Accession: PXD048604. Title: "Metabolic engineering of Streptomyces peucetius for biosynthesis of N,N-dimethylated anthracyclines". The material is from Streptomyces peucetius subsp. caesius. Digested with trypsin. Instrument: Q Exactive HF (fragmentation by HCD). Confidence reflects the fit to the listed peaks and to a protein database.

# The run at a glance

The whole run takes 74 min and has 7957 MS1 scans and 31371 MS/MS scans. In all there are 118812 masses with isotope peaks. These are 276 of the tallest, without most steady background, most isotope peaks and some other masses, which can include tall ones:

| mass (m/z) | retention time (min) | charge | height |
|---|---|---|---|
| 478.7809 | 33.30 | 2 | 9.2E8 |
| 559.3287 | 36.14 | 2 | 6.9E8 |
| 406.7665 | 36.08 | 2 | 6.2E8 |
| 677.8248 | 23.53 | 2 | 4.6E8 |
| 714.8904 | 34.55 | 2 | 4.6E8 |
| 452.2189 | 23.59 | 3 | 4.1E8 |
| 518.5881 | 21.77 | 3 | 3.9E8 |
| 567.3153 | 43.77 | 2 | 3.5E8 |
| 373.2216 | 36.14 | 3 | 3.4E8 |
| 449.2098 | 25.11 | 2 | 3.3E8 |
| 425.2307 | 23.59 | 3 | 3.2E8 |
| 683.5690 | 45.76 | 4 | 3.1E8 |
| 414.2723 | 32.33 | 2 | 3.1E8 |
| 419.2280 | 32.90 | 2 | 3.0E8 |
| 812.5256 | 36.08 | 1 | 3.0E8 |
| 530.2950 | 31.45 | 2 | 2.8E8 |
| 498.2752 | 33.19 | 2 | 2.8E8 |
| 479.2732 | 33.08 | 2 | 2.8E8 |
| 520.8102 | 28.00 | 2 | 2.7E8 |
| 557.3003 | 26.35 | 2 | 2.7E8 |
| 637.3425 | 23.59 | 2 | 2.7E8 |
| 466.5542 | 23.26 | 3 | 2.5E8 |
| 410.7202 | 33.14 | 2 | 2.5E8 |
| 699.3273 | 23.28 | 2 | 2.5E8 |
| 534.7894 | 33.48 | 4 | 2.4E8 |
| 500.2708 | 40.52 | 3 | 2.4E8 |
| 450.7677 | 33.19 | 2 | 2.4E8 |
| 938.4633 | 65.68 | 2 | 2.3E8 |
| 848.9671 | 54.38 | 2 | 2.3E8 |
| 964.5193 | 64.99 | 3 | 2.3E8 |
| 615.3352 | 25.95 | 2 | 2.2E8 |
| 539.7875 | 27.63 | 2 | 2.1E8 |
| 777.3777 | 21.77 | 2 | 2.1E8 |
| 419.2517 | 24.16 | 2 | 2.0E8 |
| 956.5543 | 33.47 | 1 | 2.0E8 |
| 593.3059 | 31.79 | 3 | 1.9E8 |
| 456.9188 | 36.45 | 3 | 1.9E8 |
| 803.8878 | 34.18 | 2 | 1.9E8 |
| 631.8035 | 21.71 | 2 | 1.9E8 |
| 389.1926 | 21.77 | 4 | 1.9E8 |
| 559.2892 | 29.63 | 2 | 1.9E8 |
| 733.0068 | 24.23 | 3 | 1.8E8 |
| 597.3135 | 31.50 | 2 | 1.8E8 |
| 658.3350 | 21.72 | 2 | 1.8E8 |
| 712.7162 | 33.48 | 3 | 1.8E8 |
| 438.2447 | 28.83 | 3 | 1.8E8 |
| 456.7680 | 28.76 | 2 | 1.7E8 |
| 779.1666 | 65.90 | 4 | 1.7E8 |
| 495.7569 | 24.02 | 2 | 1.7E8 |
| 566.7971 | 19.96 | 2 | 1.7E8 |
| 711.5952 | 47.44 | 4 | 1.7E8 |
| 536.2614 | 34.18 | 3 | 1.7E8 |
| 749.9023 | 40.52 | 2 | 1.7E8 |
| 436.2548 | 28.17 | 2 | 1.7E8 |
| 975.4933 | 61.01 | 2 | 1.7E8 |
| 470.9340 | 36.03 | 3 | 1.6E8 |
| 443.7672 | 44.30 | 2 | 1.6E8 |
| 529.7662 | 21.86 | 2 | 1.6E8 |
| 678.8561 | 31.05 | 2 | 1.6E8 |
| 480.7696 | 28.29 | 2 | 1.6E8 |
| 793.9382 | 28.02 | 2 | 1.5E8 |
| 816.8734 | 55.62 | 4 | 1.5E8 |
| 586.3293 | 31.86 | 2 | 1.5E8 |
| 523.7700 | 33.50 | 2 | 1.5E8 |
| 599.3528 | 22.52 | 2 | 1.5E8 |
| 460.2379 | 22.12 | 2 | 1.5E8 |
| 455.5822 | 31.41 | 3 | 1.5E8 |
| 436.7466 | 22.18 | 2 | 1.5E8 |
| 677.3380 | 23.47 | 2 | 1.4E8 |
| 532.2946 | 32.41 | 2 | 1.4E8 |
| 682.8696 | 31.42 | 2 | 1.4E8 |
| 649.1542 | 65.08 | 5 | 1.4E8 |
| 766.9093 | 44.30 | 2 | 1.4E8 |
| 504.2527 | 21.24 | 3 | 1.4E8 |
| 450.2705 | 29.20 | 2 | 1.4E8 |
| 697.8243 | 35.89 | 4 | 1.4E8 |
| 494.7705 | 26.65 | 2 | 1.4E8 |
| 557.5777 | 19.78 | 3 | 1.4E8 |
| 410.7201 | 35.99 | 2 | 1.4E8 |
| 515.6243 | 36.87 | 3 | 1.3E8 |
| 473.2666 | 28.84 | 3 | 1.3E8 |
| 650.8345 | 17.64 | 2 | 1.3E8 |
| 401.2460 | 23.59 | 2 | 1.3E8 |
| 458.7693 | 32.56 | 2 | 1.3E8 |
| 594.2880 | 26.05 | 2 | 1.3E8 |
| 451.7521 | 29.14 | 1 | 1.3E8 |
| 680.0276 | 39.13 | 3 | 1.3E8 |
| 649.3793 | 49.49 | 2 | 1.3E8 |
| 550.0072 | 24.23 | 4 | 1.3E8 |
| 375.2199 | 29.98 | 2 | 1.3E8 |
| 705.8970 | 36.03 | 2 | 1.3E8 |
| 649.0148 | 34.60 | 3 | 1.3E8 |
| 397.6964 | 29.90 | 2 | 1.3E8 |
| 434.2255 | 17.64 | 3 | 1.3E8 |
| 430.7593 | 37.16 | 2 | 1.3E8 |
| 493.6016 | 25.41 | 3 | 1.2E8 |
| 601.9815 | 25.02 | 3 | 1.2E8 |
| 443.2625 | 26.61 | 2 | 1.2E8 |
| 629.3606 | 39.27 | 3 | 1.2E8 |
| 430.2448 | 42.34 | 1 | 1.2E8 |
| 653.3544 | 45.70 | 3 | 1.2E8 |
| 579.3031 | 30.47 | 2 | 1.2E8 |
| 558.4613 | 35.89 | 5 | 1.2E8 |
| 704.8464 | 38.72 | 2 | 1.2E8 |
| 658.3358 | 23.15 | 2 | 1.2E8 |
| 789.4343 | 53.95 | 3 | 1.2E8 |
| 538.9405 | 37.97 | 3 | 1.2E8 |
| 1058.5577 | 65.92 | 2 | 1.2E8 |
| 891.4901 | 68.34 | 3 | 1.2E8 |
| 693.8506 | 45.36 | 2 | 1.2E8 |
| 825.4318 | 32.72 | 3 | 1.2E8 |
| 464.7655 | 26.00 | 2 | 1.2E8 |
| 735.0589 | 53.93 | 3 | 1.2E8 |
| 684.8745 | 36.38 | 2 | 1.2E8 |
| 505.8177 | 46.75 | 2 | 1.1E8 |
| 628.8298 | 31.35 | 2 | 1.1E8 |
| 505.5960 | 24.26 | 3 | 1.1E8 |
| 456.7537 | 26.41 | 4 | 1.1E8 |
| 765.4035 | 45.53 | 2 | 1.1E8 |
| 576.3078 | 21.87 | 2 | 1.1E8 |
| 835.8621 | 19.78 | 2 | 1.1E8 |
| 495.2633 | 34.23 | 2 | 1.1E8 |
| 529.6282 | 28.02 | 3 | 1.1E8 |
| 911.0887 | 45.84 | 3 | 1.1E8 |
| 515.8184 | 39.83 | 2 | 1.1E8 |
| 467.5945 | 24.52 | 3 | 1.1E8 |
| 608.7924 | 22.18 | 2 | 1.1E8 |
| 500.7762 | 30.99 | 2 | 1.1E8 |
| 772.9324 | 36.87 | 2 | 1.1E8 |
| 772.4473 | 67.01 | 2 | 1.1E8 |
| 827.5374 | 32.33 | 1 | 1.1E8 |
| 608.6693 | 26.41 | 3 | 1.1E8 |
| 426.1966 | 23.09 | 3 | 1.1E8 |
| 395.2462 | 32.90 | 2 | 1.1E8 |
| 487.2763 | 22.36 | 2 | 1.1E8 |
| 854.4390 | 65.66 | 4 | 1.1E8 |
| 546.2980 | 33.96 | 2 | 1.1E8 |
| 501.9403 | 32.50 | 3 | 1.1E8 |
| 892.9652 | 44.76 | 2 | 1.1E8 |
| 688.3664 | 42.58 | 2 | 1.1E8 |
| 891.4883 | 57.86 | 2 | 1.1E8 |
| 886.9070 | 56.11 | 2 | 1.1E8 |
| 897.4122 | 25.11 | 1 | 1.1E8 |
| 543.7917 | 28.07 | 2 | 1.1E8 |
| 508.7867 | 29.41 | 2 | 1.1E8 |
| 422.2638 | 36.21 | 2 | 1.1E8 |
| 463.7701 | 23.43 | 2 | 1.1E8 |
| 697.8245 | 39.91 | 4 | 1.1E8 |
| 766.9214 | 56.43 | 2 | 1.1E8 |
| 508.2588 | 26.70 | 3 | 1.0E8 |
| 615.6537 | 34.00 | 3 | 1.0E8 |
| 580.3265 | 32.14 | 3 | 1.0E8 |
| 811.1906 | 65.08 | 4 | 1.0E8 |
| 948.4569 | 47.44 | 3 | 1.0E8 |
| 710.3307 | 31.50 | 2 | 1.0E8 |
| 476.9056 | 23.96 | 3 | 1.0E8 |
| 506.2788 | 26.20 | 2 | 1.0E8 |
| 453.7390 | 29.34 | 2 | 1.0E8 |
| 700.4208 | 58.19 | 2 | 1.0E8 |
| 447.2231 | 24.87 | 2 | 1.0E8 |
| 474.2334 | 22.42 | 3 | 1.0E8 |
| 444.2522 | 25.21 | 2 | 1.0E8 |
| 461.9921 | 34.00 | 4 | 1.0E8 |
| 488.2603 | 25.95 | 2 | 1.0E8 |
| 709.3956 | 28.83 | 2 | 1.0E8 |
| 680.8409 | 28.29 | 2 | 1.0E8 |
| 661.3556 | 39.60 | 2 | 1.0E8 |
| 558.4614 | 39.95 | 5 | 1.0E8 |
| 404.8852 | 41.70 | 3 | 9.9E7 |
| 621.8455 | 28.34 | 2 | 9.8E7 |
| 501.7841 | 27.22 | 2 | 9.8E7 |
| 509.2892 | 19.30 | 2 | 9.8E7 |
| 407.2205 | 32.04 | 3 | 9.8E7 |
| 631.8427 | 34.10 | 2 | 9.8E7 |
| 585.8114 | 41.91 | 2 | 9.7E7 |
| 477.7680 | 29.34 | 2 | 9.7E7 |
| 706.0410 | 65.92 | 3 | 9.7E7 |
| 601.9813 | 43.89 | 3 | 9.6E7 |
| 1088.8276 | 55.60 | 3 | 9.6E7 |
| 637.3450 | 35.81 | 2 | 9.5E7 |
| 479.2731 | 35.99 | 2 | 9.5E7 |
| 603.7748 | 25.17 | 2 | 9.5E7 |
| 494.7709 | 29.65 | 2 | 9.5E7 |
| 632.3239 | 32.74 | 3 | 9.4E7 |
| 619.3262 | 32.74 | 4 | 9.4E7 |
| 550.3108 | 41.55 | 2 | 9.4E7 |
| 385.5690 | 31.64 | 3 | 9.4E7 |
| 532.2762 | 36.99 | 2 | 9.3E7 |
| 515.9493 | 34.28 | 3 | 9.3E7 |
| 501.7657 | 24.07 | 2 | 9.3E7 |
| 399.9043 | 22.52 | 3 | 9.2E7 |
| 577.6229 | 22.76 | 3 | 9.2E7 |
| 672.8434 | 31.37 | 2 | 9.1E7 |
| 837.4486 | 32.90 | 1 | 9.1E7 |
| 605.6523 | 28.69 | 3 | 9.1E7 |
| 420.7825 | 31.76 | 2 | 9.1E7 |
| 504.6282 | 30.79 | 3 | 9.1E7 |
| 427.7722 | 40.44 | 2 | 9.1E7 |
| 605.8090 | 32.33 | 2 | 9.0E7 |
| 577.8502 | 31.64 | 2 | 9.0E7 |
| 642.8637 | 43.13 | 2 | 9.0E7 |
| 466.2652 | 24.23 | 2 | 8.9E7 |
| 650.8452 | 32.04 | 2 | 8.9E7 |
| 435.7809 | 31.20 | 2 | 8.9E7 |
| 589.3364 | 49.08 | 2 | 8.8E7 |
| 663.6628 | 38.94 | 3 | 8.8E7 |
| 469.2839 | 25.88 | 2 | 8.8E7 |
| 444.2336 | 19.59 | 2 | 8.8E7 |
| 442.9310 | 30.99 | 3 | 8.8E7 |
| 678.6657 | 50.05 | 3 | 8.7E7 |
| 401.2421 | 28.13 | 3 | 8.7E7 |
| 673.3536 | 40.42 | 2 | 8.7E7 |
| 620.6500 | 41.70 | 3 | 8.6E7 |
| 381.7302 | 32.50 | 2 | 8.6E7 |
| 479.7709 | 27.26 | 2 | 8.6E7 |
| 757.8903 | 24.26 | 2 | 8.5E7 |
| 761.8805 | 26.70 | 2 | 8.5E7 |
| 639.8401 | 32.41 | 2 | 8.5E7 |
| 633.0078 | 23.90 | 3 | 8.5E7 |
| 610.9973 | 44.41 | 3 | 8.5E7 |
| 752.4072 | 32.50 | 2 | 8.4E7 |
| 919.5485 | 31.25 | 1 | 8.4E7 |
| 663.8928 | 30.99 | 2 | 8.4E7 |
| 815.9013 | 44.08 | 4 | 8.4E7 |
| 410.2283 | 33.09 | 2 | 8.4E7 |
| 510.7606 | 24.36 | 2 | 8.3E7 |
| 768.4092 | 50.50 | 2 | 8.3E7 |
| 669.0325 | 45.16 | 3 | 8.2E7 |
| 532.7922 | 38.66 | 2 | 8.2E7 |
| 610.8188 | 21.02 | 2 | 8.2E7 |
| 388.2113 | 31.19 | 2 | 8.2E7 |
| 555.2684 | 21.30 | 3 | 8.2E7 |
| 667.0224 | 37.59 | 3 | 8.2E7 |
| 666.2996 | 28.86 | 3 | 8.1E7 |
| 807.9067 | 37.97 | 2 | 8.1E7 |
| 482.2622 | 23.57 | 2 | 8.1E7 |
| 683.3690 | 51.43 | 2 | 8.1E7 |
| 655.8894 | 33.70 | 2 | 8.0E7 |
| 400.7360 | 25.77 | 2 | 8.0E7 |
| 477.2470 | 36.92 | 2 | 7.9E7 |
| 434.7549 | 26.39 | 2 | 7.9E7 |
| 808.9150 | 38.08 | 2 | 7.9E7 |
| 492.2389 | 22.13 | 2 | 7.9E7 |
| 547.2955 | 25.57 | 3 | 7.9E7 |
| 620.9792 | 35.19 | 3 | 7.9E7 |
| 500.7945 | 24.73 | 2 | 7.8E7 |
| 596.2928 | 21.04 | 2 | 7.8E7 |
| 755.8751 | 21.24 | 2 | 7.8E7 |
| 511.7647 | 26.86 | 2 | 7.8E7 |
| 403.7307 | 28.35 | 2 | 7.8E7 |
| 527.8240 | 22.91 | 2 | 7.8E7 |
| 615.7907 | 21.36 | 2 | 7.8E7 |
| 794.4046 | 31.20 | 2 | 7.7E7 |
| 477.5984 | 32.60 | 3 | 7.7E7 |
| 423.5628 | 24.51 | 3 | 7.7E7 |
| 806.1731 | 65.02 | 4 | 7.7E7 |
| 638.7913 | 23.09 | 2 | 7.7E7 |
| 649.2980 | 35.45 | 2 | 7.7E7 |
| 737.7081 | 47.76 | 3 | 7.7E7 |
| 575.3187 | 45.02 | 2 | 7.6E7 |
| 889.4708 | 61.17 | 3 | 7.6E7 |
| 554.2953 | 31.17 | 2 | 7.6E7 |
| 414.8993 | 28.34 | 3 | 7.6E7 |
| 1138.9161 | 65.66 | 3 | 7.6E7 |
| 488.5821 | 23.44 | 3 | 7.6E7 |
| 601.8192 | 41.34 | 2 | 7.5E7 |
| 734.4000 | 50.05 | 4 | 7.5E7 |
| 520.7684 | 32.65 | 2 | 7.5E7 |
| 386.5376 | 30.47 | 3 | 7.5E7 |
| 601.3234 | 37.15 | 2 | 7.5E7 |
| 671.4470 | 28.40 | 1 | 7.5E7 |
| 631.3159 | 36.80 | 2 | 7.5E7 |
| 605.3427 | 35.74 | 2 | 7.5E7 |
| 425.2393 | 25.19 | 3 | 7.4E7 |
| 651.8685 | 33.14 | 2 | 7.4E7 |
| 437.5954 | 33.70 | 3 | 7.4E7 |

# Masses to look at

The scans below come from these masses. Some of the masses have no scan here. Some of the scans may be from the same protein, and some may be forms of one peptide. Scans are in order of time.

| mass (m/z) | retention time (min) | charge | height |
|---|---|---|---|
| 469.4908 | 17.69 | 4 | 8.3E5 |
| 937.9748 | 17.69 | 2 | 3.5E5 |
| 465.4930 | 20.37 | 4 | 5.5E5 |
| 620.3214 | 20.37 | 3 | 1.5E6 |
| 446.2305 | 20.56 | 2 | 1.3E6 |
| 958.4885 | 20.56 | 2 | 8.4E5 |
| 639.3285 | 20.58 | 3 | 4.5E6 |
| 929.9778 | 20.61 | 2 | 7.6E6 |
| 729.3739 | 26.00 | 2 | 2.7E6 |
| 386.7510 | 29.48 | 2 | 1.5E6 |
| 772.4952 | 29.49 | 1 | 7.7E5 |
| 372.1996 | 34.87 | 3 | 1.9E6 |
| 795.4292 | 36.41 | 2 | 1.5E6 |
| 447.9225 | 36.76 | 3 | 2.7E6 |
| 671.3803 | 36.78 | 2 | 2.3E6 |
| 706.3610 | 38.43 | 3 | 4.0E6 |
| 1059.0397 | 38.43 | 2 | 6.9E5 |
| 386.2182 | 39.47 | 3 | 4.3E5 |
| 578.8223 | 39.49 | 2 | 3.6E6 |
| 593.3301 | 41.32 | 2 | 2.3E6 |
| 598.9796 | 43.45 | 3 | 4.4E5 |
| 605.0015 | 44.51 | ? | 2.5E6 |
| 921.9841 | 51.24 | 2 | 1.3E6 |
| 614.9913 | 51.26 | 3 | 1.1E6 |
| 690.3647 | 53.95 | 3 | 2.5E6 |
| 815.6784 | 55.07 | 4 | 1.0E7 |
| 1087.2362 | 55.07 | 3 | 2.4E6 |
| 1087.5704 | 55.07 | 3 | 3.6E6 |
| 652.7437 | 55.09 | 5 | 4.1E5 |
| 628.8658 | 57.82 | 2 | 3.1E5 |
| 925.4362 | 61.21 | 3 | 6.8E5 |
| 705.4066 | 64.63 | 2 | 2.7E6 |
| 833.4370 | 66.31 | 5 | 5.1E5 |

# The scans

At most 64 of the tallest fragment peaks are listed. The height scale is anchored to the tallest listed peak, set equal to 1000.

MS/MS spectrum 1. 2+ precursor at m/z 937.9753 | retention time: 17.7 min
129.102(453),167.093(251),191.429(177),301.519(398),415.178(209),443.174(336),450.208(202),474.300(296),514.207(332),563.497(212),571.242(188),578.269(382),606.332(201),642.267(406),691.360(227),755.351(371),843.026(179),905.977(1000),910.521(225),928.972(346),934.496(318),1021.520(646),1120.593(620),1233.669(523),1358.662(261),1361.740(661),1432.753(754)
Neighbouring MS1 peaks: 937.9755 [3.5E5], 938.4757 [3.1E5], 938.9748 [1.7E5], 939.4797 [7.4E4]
Candidates, best first:
#1 TM(ox)GHAGAIVSGSSGTAQAKK 0.90
Peak annotations:
474.300,y4
934.496,y10
1021.520,y11
1120.593,y12
1233.669,y13
1361.740,y15
1432.753,y16
443.174,b4
514.207,b5
642.267,b7
755.351,b8
129.102,y1-18
450.208,b5-64
578.269,b7-64
415.178,a4
905.977,precursor-64^2
928.972,precursor-18^2

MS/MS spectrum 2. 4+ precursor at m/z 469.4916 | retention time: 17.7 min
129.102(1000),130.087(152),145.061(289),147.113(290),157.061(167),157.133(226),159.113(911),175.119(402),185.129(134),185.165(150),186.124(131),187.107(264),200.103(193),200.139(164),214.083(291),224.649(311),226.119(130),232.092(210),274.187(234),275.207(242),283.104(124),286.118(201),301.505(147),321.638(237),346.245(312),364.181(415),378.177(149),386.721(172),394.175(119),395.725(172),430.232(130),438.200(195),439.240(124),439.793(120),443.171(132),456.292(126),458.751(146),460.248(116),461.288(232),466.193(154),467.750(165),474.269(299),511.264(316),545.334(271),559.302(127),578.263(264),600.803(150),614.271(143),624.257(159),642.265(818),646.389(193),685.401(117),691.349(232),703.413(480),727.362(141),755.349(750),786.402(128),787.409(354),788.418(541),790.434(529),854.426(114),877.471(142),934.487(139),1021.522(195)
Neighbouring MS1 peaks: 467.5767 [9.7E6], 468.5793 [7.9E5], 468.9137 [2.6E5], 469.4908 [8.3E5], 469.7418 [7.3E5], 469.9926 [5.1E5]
Same neutral mass as scan 1, at another charge and at about the same time. Shared peaks include that scan's b4, b7, b8, y10 and y11.
Candidates, best first:
#1 TM(ox)GHAGAIVSGSSGTAQAKK 0.99
Peak annotations:
147.113,y1
275.207,y2
346.245,y3
545.334,y5
646.389,y6
703.413,y7
790.434,y8
395.725,y8^2
877.471,y9
439.240,y9^2
934.487,y10
467.750,y10^2
1021.522,y11
511.264,y11^2
443.171,b4
286.118,b6^2
642.265,b7
321.638,b7^2
755.349,b8
378.177,b8^2
854.426,b9
129.102,y1-18
130.087,y1-17
456.292,y4-18
685.401,y7-18
386.721,y8-18^2
430.232,y9-18^2
458.751,y10-18^2
578.263,b7-64
624.257,b7-18
691.349,b8-64
614.271,a7
145.061,int. SG
157.133,int. AI-28
159.113,int. VS-28
185.129,int. AI
187.107,int. VS
200.103,int. AQ
200.139,int. AK
214.083,int. SGS-18
232.092,int. SGS

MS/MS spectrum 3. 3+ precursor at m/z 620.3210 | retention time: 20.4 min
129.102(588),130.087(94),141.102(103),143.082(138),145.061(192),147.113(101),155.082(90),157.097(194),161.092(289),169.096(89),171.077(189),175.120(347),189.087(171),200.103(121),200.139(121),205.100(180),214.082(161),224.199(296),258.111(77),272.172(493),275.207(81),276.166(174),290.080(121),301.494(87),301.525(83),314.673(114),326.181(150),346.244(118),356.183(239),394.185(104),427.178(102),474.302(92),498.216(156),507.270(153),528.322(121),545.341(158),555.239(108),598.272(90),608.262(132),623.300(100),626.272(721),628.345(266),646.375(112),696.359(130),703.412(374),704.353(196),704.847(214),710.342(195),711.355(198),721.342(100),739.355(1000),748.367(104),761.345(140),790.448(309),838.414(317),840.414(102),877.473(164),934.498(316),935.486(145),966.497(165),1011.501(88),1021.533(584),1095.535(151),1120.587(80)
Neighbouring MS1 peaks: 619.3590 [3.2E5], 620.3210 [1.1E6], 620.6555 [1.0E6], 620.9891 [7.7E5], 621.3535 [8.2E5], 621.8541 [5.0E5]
Compared with scan 1, the neutral mass is about 15.99 Da lighter. The peaks in common include that scan's y4, y10, y11 and y12. Moved by the same mass: scan 1's b4 to 427.178, b5 to 498.216, b7 to 626.272, b8 to 739.355.
Candidates, best first:
#1 TMGHAGAIVSGSSGTAQAKK 0.99
Peak annotations:
147.113,y1
275.207,y2
346.244,y3
474.302,y4
545.341,y5
703.412,y7
790.448,y8
877.473,y9
934.498,y10
1021.533,y11
1120.587,y12
427.178,b4
498.216,b5
555.239,b6
626.272,b7
739.355,b8
838.414,b9
129.102,y1-18
130.087,y1-17
528.322,y5-17
608.262,b7-18
721.342,b8-18
598.272,b14-18^2
205.100,a2
145.061,int. SG
200.103,int. AQ
200.139,int. AK

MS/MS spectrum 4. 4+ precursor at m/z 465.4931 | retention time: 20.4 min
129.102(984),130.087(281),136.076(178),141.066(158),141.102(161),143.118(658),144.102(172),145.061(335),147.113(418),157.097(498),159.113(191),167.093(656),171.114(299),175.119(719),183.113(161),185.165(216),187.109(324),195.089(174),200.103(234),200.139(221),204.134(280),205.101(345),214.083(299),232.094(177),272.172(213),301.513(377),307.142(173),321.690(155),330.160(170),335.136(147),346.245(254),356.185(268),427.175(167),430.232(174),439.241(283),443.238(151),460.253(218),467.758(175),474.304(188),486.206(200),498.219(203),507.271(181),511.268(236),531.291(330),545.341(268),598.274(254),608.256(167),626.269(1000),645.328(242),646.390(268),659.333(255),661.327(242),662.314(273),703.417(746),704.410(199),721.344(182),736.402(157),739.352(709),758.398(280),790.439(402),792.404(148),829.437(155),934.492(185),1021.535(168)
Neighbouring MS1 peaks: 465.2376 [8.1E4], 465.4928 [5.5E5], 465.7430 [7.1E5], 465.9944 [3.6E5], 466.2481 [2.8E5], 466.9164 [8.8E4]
Same neutral mass as scan 3, in a different charge state and at about the same time. The peaks in common include scan 3's y1, y3, y4, y5, y7, y8, y10 and y11.
Candidates, best first:
#1 TMGHAGAIVSGSSGTAQAKK 0.99
Peak annotations:
147.113,y1
346.245,y3
474.304,y4
545.341,y5
646.390,y6
703.417,y7
790.439,y8
439.241,y9^2
934.492,y10
467.758,y10^2
1021.535,y11
511.268,y11^2
427.175,b4
498.219,b5
626.269,b7
739.352,b8
129.102,y1-18
130.087,y1-17
430.232,y9-18^2
608.256,b7-18
721.344,b8-18
598.274,b14-18^2
205.101,a2
200.103,int. AGA
214.083,int. SGS-18
232.094,int. SGS

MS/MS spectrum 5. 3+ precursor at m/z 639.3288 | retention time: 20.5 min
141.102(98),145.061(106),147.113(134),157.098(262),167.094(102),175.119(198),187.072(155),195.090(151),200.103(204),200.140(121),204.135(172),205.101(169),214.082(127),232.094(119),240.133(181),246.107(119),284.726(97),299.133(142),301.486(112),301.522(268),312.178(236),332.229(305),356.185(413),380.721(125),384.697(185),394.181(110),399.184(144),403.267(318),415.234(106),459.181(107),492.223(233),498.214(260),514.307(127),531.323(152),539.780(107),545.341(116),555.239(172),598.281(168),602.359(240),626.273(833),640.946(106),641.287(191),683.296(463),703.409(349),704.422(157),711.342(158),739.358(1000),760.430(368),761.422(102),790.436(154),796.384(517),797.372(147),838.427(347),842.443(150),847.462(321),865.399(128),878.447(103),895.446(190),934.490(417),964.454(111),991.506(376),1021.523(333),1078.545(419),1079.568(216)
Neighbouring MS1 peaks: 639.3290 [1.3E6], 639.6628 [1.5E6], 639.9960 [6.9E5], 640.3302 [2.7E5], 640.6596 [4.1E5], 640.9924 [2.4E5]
Compared with scan 4, the neutral mass is about 57.02 Da heavier. The peaks in common include scan 4's b5, b7, b8 and y1. Moved by the same mass: scan 4's y3 to 403.267, y4 to 531.323, y5 to 602.359, y6 to 703.409, y7 to 760.430.
Candidates, best first:
#1 TMGHAGAIVSGSSGTAQAK(cam)K 0.60
#2 TMGHAGAIVSGSSGTAQAKK(cam) 0.15
Peak annotations, taking the likeliest candidate:
147.113,y1
332.229,y2
403.267,y3
531.323,y4
602.359,y5
703.409,y6
760.430,y7
380.721,y7^2
847.462,y8
934.490,y9
991.506,y10
1078.545,y11
539.780,y11^2
842.443,y18^2
498.214,b5
555.239,b6
626.273,b7
739.358,b8
838.427,b9
514.307,y4-17
415.234,y8-18^2
964.454,b11-18
598.281,b14-18^2
205.101,a2
145.061,int. SG
167.094,int. GH-28
195.090,int. GH
200.103,int. AQ
214.082,int. SGS-18
232.094,int. SGS
246.107,int. SGT

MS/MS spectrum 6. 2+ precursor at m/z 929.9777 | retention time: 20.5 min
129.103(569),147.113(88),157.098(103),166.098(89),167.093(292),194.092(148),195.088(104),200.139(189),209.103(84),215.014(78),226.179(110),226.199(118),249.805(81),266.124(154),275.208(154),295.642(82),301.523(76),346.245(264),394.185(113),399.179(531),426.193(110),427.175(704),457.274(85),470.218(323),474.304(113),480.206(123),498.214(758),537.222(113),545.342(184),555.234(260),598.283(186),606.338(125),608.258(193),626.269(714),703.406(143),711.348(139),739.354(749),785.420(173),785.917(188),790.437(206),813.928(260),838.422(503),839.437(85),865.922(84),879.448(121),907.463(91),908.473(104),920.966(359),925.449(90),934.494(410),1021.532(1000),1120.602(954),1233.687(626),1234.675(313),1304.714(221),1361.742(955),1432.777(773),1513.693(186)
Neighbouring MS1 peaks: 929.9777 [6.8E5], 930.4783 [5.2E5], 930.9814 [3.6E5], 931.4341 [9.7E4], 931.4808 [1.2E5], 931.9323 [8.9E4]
Same neutral mass as scan 3, at another charge and at about the same time. Shared peaks include scan 3's y3, y4, y5, y7, y8, y10, y11 and y12.
Candidates, best first:
#1 TMGHAGAIVSGSSGTAQAKK 0.99
Peak annotations:
147.113,y1
275.208,y2
346.245,y3
474.304,y4
545.342,y5
703.406,y7
790.437,y8
934.494,y10
1021.532,y11
1120.602,y12
1233.687,y13
1304.714,y14
1361.742,y15
1432.777,y16
785.420,y17^2
813.928,y18^2
879.448,y19^2
427.175,b4
498.214,b5
555.234,b6
626.269,b7
739.354,b8
838.422,b9
925.449,b10
1513.693,b17
129.103,y1-18
457.274,y4-17
480.206,b5-18
537.222,b6-18
608.258,b7-18
598.283,b14-18^2
399.179,a4
470.218,a5
920.966,precursor-18^2
167.093,int. GH-28
195.088,int. GH
200.139,int. AK
209.103,int. HA
266.124,int. GHA
785.917,y17^2+i

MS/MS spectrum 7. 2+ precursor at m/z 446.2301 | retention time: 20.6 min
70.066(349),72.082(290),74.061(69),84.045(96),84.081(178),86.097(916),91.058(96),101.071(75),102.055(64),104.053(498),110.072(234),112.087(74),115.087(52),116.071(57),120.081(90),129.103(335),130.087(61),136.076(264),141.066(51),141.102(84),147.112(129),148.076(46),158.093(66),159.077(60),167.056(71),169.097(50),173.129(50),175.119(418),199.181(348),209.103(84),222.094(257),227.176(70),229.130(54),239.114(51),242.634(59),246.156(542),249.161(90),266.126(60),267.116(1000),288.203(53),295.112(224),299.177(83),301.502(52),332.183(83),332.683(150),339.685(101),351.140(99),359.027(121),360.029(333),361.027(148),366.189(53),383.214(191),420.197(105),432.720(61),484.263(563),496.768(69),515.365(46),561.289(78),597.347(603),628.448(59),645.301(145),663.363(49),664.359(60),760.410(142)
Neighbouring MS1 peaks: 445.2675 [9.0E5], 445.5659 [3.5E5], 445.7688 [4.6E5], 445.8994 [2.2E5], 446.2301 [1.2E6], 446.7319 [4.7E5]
Candidates, best first:
#1 MYITHAR 0.95
Source protein: RidA family protein (OGH68_08915, A0ABY6I3M8)
Peak annotations:
175.119,y1
246.156,y2
383.214,y3
484.263,y4
242.634,y4^2
597.347,y5
299.177,y5^2
760.410,y6
295.112,b2
158.093,y1-17
229.130,y2-17
366.189,y3-17
267.116,a2
209.103,int. HA
239.114,int. TH
74.061,immonium T
86.097,immonium L/I
104.053,immonium M
110.072,immonium H
112.087,immonium R-17
136.076,immonium Y

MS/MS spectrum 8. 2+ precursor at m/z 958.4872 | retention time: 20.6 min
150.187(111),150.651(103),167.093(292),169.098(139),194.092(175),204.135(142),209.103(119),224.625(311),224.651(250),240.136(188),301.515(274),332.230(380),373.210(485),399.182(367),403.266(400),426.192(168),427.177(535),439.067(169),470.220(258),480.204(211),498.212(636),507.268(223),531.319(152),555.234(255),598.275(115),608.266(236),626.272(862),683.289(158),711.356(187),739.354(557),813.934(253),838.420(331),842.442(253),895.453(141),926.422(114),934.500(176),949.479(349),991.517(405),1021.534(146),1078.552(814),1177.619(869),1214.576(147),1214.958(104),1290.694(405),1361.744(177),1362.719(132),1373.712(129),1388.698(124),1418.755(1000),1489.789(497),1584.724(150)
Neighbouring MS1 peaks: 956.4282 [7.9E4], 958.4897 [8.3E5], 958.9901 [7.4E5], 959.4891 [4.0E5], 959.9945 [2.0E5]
Candidates, best first:
#1 TMGHAGAIVSGSSGTAQAKK(cam) 0.45
#2 TMGHAGAIVSGSSGTAQAK(cam)K 0.30
Peak annotations, taking the likeliest candidate:
204.135,y1
332.230,y2
403.266,y3
531.319,y4
934.500,y9
991.517,y10
1078.552,y11
1177.619,y12
1290.694,y13
1361.744,y14
1418.755,y15
1489.789,y16
813.934,y17^2
842.442,y18^2
427.177,b4
498.212,b5
555.234,b6
626.272,b7
739.354,b8
838.420,b9
1584.724,b18
480.204,b5-18
608.266,b7-18
598.275,b14-18^2
399.182,a4
470.220,a5
711.356,a8
949.479,precursor-18^2
209.103,int. HA

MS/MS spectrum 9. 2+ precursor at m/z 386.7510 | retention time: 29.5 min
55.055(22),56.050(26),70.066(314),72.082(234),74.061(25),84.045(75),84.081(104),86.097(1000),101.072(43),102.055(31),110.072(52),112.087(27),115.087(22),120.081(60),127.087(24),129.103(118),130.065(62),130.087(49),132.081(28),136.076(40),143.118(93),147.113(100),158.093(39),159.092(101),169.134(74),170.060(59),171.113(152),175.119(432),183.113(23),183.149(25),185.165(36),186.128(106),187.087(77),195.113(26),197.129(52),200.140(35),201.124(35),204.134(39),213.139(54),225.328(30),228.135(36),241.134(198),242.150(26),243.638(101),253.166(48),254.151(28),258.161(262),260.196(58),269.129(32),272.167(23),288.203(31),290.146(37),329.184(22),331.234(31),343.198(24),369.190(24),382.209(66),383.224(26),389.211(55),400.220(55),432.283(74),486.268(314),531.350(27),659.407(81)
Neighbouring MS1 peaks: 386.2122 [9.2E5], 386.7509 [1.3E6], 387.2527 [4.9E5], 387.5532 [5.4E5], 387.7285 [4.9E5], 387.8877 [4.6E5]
Candidates, best first:
#1 GIASALLK 0.98
Peak annotations:
147.113,y1
260.196,y2
531.350,y5
171.113,b2
242.150,b3
329.184,b4
400.220,b5
129.103,y1-18
130.087,y1-17
382.209,b5-18
143.118,a2
343.198,int. IASA
84.081,immonium K-17
86.097,immonium L/I

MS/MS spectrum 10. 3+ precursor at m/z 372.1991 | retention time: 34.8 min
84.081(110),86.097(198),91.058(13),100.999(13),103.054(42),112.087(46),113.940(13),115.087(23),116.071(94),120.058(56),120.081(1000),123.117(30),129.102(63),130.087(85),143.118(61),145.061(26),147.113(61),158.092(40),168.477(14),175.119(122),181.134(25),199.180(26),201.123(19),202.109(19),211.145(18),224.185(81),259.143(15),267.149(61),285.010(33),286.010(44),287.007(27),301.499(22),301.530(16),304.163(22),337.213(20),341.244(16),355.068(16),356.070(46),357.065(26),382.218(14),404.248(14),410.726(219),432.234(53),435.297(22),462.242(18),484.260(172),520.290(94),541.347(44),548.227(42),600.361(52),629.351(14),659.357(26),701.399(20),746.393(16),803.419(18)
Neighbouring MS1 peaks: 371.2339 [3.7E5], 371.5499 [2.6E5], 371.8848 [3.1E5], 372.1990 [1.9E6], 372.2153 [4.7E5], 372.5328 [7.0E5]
Candidates, best first:
#1 FFGSRPFTR 0.99
Peak annotations:
175.119,y1
520.290,y4
382.218,y6^2
410.726,y7^2
484.260,y8^2
158.092,y1-17
259.143,y2-17
659.357,y5-17
746.393,y6-17
803.419,y7-17
267.149,a2
145.061,int. GS
112.087,immonium R-17
120.081,immonium F

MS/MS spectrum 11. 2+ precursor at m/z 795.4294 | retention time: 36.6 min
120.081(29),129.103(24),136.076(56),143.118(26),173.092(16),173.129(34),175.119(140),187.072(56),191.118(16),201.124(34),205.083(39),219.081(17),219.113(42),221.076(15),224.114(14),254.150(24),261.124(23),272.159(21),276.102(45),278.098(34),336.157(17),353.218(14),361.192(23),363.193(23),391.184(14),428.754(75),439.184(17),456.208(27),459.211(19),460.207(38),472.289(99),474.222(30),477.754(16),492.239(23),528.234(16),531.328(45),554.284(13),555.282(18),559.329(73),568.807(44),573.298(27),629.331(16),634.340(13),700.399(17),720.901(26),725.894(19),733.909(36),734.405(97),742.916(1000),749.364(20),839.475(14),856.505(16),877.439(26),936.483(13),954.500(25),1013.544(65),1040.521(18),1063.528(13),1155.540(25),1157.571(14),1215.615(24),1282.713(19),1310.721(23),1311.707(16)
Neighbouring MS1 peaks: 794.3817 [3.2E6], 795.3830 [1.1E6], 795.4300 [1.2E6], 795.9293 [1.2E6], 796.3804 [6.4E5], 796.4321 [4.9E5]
Candidates, best first: unknown

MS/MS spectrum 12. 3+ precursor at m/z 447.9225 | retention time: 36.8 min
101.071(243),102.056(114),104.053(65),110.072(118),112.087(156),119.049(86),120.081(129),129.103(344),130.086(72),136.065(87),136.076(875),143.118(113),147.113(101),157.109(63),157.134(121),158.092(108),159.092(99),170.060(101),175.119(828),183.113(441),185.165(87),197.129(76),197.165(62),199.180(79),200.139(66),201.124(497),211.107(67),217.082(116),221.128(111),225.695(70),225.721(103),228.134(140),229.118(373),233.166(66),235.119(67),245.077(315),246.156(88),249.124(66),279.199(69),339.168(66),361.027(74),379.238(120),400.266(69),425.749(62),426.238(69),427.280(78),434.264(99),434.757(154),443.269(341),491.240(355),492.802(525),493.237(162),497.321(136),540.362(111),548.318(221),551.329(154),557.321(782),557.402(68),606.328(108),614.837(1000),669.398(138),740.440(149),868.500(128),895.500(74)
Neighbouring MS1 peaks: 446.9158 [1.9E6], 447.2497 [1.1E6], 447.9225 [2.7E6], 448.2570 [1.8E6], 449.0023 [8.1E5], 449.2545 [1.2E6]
Candidates, best first:
#1 LDEVQAEILRR 0.99
Source protein: Daunorubicin biosynthesis sensory transduction protein DnrJ (dnrJ, P25048)
Peak annotations:
175.119,y1
279.199,y4^2
379.238,y6^2
443.269,y7^2
492.802,y8^2
557.321,y9^2
614.837,y10^2
229.118,b2
157.109,y1-18
158.092,y1-17
427.280,y3-17
540.362,y4-17
669.398,y5-17
740.440,y6-17
868.500,y7-17
434.264,y7-18^2
434.757,y7-17^2
548.318,y9-18^2
606.328,y10-17^2
211.107,b2-18
201.124,a2
200.139,int. VQ-28
217.082,int. DE-28
228.134,int. VQ
245.077,int. DE
101.071,immonium Q
102.056,immonium E
112.087,immonium R-17

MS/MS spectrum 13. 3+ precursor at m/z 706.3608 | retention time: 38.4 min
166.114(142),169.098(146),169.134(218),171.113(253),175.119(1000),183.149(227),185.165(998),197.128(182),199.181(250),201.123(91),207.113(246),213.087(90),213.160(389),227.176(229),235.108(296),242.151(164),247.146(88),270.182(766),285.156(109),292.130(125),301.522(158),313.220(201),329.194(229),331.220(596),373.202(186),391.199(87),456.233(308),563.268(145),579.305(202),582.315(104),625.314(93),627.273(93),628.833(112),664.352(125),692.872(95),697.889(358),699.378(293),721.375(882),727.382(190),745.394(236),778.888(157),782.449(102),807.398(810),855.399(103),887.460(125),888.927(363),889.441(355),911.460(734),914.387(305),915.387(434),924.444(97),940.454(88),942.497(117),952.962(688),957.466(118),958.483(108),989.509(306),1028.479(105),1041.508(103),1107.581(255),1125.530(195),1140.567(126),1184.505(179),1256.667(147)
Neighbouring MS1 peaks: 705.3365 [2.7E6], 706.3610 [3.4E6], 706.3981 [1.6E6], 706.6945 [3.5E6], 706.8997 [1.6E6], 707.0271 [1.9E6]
Candidates, best first:
#1 VLGAYGDGGAVVTPDAEVDRR 0.99
Source protein: Daunorubicin biosynthesis sensory transduction protein DnrJ (dnrJ, P25048)
Peak annotations:
175.119,y1
331.220,y2
166.114,y2^2
745.394,y6
373.202,y6^2
957.466,y8
579.305,y10^2
1256.667,y11
628.833,y11^2
664.352,y12^2
692.872,y13^2
721.375,y14^2
778.888,y15^2
807.398,y16^2
888.927,y17^2
924.444,y18^2
952.962,y19^2
213.160,b2
270.182,b3
727.382,y6-18
940.454,y8-17
1041.508,y9-17
1140.567,y10-17
185.165,a2
171.113,int. LG
201.123,int. VT
207.113,int. AY-28
213.087,int. PD
235.108,int. AY
242.151,int. LGA
285.156,int. GGAV
292.130,int. GAY

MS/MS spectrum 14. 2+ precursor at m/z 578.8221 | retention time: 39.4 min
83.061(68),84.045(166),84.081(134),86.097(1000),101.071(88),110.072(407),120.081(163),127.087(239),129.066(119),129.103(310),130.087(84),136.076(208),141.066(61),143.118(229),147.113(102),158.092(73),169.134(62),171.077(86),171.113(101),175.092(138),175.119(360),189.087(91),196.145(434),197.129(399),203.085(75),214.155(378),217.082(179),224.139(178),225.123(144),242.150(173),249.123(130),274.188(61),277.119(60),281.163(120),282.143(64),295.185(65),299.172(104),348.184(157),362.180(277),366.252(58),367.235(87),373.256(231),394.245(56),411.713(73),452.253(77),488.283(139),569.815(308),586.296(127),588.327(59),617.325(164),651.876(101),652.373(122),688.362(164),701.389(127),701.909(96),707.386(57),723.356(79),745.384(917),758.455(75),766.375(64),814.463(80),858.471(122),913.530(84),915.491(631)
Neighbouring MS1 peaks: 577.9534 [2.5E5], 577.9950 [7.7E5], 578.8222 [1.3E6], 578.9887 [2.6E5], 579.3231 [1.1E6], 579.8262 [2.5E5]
Candidates, best first:
#1 QLGLGAEDVVR 0.99
Source protein: RidA family protein (OGH68_08915, A0ABY6I3M8)
Peak annotations:
175.119,y1
274.188,y2
373.256,y3
488.283,y4
617.325,y5
688.362,y6
745.384,y7
858.471,y8
915.491,y9
242.150,b2
299.172,b3
158.092,y1-17
224.139,b2-18
225.123,b2-17
281.163,b3-18
282.143,b3-17
394.245,b4-18
452.253,b5-17
766.375,b8-18
101.071,a1
214.155,a2
569.815,precursor-18^2
129.066,int. GA
143.118,int. LG-28
171.113,int. LG
84.045,immonium E-18
86.097,immonium L/I

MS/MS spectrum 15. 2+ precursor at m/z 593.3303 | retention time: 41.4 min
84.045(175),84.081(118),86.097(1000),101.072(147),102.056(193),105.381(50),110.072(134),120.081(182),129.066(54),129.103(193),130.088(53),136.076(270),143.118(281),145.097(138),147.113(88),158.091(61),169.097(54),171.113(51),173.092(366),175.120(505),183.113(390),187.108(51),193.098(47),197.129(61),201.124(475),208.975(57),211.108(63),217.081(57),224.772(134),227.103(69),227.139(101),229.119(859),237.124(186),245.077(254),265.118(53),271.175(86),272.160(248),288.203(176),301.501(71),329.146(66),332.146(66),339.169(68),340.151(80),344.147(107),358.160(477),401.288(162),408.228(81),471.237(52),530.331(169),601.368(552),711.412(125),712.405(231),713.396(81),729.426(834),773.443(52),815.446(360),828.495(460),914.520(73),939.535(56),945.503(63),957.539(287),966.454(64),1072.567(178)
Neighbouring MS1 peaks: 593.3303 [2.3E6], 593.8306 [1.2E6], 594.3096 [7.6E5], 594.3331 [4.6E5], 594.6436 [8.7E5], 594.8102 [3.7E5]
Candidates, best first:
#1 LDEVQAEILR 0.99
Source protein: Daunorubicin biosynthesis sensory transduction protein DnrJ (dnrJ, P25048)
Peak annotations:
175.120,y1
288.203,y2
401.288,y3
530.331,y4
601.368,y5
729.426,y6
828.495,y7
957.539,y8
1072.567,y9
229.119,b2
358.160,b3
158.091,y1-17
271.175,y2-17
711.412,y6-18
712.405,y6-17
939.535,y8-18
211.108,b2-18
340.151,b3-18
201.124,a2
217.081,int. DE-28
245.077,int. DE
329.146,int. QAE
344.147,int. DEV
84.045,immonium E-18
86.097,immonium L/I
101.072,immonium Q
102.056,immonium E

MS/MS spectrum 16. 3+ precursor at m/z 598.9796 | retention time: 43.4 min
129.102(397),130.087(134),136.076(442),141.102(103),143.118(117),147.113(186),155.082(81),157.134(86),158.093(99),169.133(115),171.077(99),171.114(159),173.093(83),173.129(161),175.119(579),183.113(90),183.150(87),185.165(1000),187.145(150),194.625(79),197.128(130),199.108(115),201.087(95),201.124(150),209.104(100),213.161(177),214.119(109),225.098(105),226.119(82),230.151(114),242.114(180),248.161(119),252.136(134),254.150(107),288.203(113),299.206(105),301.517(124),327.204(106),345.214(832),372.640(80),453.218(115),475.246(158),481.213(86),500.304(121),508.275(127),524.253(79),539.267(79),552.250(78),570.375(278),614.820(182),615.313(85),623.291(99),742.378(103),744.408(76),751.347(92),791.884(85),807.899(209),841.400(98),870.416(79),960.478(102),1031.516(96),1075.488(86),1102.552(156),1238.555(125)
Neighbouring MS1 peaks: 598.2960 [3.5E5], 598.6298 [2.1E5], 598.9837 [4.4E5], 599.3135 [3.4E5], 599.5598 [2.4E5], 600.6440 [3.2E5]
Candidates, best first:
#1 LVGTQGHAAAFSFYPTK 0.99
Source protein: Daunorubicin biosynthesis sensory transduction protein DnrJ (dnrJ, P25048)
Peak annotations:
147.113,y1
248.161,y2
345.214,y3
508.275,y4
742.378,y6
960.478,y8
1031.516,y9
1102.552,y10
791.884,y15^2
213.161,b2
129.102,y1-18
130.087,y1-17
230.151,y2-18
327.204,y3-18
185.165,a2
214.119,int. AAA
136.076,immonium Y

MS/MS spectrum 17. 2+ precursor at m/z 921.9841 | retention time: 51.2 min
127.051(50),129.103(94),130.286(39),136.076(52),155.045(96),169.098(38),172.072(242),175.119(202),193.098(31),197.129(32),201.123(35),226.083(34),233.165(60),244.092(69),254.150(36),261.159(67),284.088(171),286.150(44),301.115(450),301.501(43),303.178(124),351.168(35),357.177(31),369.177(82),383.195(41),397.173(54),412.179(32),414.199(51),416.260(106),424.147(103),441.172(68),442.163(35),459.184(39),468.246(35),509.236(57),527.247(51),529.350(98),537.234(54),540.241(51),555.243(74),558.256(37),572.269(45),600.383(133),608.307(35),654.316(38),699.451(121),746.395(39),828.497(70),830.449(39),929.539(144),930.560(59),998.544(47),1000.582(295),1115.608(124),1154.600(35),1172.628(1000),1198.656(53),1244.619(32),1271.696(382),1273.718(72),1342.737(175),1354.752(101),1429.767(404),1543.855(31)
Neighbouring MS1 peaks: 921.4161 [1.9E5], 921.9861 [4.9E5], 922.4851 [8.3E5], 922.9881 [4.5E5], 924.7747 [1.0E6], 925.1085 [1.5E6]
Candidates, best first:
#1 GNEISAVGDATEVALIQR 0.99
Peak annotations:
175.119,y1
303.178,y2
416.260,y3
529.350,y4
600.383,y5
699.451,y6
828.497,y7
929.539,y8
1000.582,y9
1115.608,y10
1172.628,y11
1271.696,y12
1342.737,y13
1429.767,y14
172.072,b2
301.115,b3
414.199,b4
572.269,b6
286.150,y2-17
155.045,b2-17
284.088,b3-17
397.173,b4-17
555.243,b6-17
654.316,b7-17
201.123,int. IS
226.083,int. NE-18
244.092,int. NE
357.177,int. NEI

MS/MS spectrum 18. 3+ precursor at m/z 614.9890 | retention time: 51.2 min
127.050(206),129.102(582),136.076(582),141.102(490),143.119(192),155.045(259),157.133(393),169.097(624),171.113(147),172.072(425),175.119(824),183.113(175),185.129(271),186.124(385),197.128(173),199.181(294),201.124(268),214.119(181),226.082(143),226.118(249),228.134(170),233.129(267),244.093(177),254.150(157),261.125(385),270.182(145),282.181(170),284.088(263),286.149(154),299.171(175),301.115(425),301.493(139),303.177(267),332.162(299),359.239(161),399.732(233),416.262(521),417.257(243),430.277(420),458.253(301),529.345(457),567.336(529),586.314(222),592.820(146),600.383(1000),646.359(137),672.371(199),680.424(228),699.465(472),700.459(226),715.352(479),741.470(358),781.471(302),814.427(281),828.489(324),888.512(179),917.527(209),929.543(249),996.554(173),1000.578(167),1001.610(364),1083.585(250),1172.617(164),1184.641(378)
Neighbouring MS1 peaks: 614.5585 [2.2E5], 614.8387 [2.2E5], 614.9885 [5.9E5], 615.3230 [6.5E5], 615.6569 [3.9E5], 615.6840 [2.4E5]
The same neutral mass as scan 17, at another charge and at about the same time. Shared peaks include that scan's y2, y3, y4, y5, y7, y8, y9 and y11.
Candidates, best first:
#1 GNEISAVGDATEVALIQR 0.99
Peak annotations:
175.119,y1
303.177,y2
416.262,y3
529.345,y4
600.383,y5
828.489,y7
929.543,y8
1000.578,y9
1172.617,y11
172.072,b2
301.115,b3
286.149,y2-17
155.045,b2-17
284.088,b3-17
228.134,int. AVG
244.093,int. GDA

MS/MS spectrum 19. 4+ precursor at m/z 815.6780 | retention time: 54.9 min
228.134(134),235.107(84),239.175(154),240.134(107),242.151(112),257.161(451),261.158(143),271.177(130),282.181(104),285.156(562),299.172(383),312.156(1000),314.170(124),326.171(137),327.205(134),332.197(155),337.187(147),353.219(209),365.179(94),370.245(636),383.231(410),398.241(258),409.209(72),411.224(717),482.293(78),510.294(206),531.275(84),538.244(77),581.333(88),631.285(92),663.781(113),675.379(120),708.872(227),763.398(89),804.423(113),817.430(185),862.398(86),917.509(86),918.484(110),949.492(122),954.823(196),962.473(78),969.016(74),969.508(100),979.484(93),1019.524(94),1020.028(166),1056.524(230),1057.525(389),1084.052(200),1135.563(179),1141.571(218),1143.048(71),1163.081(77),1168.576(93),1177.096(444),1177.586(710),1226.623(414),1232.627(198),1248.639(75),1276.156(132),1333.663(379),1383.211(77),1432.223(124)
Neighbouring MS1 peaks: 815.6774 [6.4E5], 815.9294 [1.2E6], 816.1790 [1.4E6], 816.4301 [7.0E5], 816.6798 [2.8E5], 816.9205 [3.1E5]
Candidates, best first:
#1 LAGGVPVDVVADETTGYRVSVEQLEAARTEK 0.99
Peak annotations:
675.379,y6
804.423,y7
917.509,y8
918.484,y16^2
969.016,y17^2
1084.052,y19^2
1141.571,y20^2
1177.096,y21^2
1226.623,y22^2
1276.156,y23^2
1333.663,y24^2
1383.211,y25^2
954.823,y26^3
242.151,b3
299.172,b4
398.241,b5
1168.576,y21-17^2
1163.081,b23-18^2
271.177,a4
370.245,a5
285.156,int. AGGV
312.156,int. PVD
314.170,int. VDV
353.219,int. GVPV
411.224,int. VPVD
510.294,int. PVDVV
581.333,int. PVDVVA

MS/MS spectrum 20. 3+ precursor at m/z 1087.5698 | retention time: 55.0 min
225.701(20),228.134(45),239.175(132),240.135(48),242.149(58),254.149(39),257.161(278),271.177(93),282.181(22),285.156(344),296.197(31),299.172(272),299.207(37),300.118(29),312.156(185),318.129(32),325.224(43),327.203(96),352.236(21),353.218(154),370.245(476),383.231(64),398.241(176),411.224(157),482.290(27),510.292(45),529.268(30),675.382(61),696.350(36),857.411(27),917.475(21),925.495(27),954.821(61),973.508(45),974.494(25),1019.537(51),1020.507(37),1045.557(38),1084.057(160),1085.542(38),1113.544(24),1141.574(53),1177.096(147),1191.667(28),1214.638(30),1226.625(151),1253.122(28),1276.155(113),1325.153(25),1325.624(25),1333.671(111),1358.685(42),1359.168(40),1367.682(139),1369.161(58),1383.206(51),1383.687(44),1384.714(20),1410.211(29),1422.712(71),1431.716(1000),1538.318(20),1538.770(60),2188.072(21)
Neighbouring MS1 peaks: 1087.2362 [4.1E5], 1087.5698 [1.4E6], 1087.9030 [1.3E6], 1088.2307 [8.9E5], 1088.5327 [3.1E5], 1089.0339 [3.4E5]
Candidates, best first:
#1 LAGGVPVDVVADETTGYRVSVEQLEAARTEK selected as M+1 0.90
Peak annotations:
675.382,y6
1045.557,y9
1019.537,y18^2
1084.057,y19^2
1141.574,y20^2
1177.096,y21^2
1226.625,y22^2
1276.155,y23^2
1333.671,y24^2
1383.206,y25^2
1431.716,y26^2
242.149,b3
299.172,b4
398.241,b5
1325.153,y24-17^2
1422.712,y26-18^2
271.177,a4
370.245,a5
254.149,int. GVP
285.156,int. AGGV
296.197,int. VPV
312.156,int. PVD
353.218,int. GVPV
411.224,int. VPVD
510.292,int. PVDVV

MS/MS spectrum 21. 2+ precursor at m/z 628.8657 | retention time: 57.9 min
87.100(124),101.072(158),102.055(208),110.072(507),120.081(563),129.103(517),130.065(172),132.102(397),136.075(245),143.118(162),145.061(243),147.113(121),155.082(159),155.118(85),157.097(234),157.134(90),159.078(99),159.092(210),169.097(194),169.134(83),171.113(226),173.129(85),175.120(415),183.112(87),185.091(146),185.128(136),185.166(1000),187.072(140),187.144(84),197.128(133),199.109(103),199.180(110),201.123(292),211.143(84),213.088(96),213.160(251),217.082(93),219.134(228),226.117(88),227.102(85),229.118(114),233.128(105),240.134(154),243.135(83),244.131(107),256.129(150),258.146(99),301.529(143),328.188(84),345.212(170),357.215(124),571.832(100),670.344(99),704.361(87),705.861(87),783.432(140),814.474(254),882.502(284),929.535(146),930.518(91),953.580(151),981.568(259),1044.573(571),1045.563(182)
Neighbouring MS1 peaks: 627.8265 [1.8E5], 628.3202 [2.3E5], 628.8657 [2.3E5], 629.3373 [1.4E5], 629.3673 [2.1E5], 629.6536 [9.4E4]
Candidates, best first:
#1 VIDAVREVVGSL 0.99
Source protein: Daunorubicin biosynthesis sensory transduction protein DnrJ (dnrJ, P25048)
Peak annotations:
132.102,y1
219.134,y2
929.535,y9
1044.573,y10
213.160,b2
328.188,b3
783.432,b7
882.502,b8
981.568,b9
201.123,y2-18
258.146,y3-18
357.215,y4-18
185.166,a2
953.580,a9
226.117,int. VGS-18
244.131,int. VGS
102.055,immonium E

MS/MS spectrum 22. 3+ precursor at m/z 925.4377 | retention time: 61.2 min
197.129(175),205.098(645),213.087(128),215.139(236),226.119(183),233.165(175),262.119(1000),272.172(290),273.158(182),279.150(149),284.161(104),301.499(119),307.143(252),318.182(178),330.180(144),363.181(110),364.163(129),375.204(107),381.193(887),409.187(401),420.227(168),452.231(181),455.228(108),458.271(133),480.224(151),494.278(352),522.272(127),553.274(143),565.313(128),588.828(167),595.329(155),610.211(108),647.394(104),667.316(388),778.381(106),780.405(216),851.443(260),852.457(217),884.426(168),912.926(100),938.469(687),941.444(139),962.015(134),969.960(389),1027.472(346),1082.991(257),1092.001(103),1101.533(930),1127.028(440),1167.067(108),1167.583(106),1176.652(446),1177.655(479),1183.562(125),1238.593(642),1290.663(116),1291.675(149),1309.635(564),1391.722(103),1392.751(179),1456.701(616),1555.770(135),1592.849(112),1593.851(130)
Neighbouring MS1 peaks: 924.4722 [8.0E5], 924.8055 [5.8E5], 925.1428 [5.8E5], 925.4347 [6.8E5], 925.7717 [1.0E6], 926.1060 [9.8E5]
Candidates, best first:
#1 GFGFIAQDGGGPDVFAHYSAINSSGFR 0.99
Peak annotations:
553.274,y5
667.316,y6
780.405,y7
851.443,y8
938.469,y9
1101.533,y10
1238.593,y11
1309.635,y12
1456.701,y13
1555.770,y14
778.381,y14^2
884.426,y16^2
941.444,y18^2
969.960,y19^2
1027.472,y20^2
1127.028,y22^2
1183.562,y23^2
205.098,b2
262.119,b3
409.187,b4
522.272,b5
1082.991,y21-17^2
381.193,a4
494.278,a5
213.087,int. PD
318.182,int. GFI

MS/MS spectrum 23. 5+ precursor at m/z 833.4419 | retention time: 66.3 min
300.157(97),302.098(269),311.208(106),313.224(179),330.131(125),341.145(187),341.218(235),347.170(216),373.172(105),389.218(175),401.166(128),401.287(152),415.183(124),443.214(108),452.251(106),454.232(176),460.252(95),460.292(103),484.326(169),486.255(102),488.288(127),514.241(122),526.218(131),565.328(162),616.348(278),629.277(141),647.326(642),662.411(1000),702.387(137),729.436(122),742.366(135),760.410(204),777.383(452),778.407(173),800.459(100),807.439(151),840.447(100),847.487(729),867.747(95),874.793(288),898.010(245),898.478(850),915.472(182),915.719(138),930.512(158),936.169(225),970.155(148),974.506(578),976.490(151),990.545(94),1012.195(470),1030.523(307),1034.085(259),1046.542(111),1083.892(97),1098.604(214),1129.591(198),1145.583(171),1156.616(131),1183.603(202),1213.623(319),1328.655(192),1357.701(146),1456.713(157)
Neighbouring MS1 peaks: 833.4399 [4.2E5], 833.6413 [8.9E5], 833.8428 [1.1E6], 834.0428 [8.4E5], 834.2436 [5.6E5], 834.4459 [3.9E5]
Candidates, best first:
#1 LGVAFQLADDVLDIASDSHESGKTPGTDLREGVATLPVLR 0.90
Peak annotations:
484.326,y4
662.411,y12^2
847.487,y16^2
565.328,y16^3
898.010,y17^2
1034.085,y20^2
1098.604,y21^2
807.439,y23^3
874.793,y25^3
898.478,y26^3
936.169,y27^3
974.506,y28^3
1012.195,y29^3
1145.583,y33^3
341.218,b4
488.288,b5
616.348,b6
729.436,b7
800.459,b8
1030.523,b10
1129.591,b11
1357.701,b13
313.224,a4
460.292,a5
300.157,int. LAD
302.098,int. ADD
330.131,int. DDV
347.170,int. AFQ
389.218,int. FQL
401.166,int. ADDV
415.183,int. LADD
443.214,int. DDVL

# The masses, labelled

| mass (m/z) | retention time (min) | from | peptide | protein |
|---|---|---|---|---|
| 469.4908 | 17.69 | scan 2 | TM(ox)GHAGAIVSGSSGTAQAKK | - |
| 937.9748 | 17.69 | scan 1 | TM(ox)GHAGAIVSGSSGTAQAKK | - |
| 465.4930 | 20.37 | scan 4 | TMGHAGAIVSGSSGTAQAKK | - |
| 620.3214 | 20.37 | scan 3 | TMGHAGAIVSGSSGTAQAKK | - |
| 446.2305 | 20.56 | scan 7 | MYITHAR | RidA family protein (A0ABY6I3M8) |
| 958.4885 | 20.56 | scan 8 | TMGHAGAIVSGSSGTAQAKK(cam) (only a guess) | - |
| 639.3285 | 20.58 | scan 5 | TMGHAGAIVSGSSGTAQAK(cam)K (uncertain) | - |
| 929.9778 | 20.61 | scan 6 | TMGHAGAIVSGSSGTAQAKK | - |
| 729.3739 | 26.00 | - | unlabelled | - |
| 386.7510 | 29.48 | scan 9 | GIASALLK | - |
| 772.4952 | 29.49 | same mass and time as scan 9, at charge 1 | GIASALLK | - |
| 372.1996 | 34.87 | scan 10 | FFGSRPFTR | - |
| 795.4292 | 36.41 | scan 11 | unlabelled | - |
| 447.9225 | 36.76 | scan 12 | LDEVQAEILRR | dnrJ |
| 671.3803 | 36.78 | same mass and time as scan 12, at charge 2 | LDEVQAEILRR | dnrJ |
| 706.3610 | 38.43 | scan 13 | VLGAYGDGGAVVTPDAEVDRR | dnrJ |
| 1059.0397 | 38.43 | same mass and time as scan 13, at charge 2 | VLGAYGDGGAVVTPDAEVDRR | dnrJ |
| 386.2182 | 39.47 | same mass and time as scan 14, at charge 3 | QLGLGAEDVVR | RidA family protein (A0ABY6I3M8) |
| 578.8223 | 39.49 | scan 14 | QLGLGAEDVVR | RidA family protein (A0ABY6I3M8) |
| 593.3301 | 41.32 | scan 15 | LDEVQAEILR | dnrJ |
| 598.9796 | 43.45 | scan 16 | LVGTQGHAAAFSFYPTK | dnrJ |
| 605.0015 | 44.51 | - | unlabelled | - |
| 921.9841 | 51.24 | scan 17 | GNEISAVGDATEVALIQR | - |
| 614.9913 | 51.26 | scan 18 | GNEISAVGDATEVALIQR | - |
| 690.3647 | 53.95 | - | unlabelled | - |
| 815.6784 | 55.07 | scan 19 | LAGGVPVDVVADETTGYRVSVEQLEAARTEK | - |
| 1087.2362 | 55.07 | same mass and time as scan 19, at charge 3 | LAGGVPVDVVADETTGYRVSVEQLEAARTEK | - |
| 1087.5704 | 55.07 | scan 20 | LAGGVPVDVVADETTGYRVSVEQLEAARTEK selected as M+1 | - |
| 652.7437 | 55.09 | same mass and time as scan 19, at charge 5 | LAGGVPVDVVADETTGYRVSVEQLEAARTEK | - |
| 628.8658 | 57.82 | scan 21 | VIDAVREVVGSL | dnrJ |
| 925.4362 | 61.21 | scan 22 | GFGFIAQDGGGPDVFAHYSAINSSGFR | - |
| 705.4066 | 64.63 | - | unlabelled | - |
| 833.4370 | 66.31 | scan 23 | LGVAFQLADDVLDIASDSHESGKTPGTDLREGVATLPVLR | - |

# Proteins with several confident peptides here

- Scans 7 and 14: 2 peptides of RidA family protein (OGH68_08915, A0ABY6I3M8). These scans cover residues 66-76 and 79-85 of its 137 residues.
- Scans 12, 13, 15, 16 and 21: 5 peptides of Daunorubicin biosynthesis sensory transduction protein DnrJ (dnrJ, P25048). These scans cover residues 170-207, 232-242 and 359-370 of its 370 residues.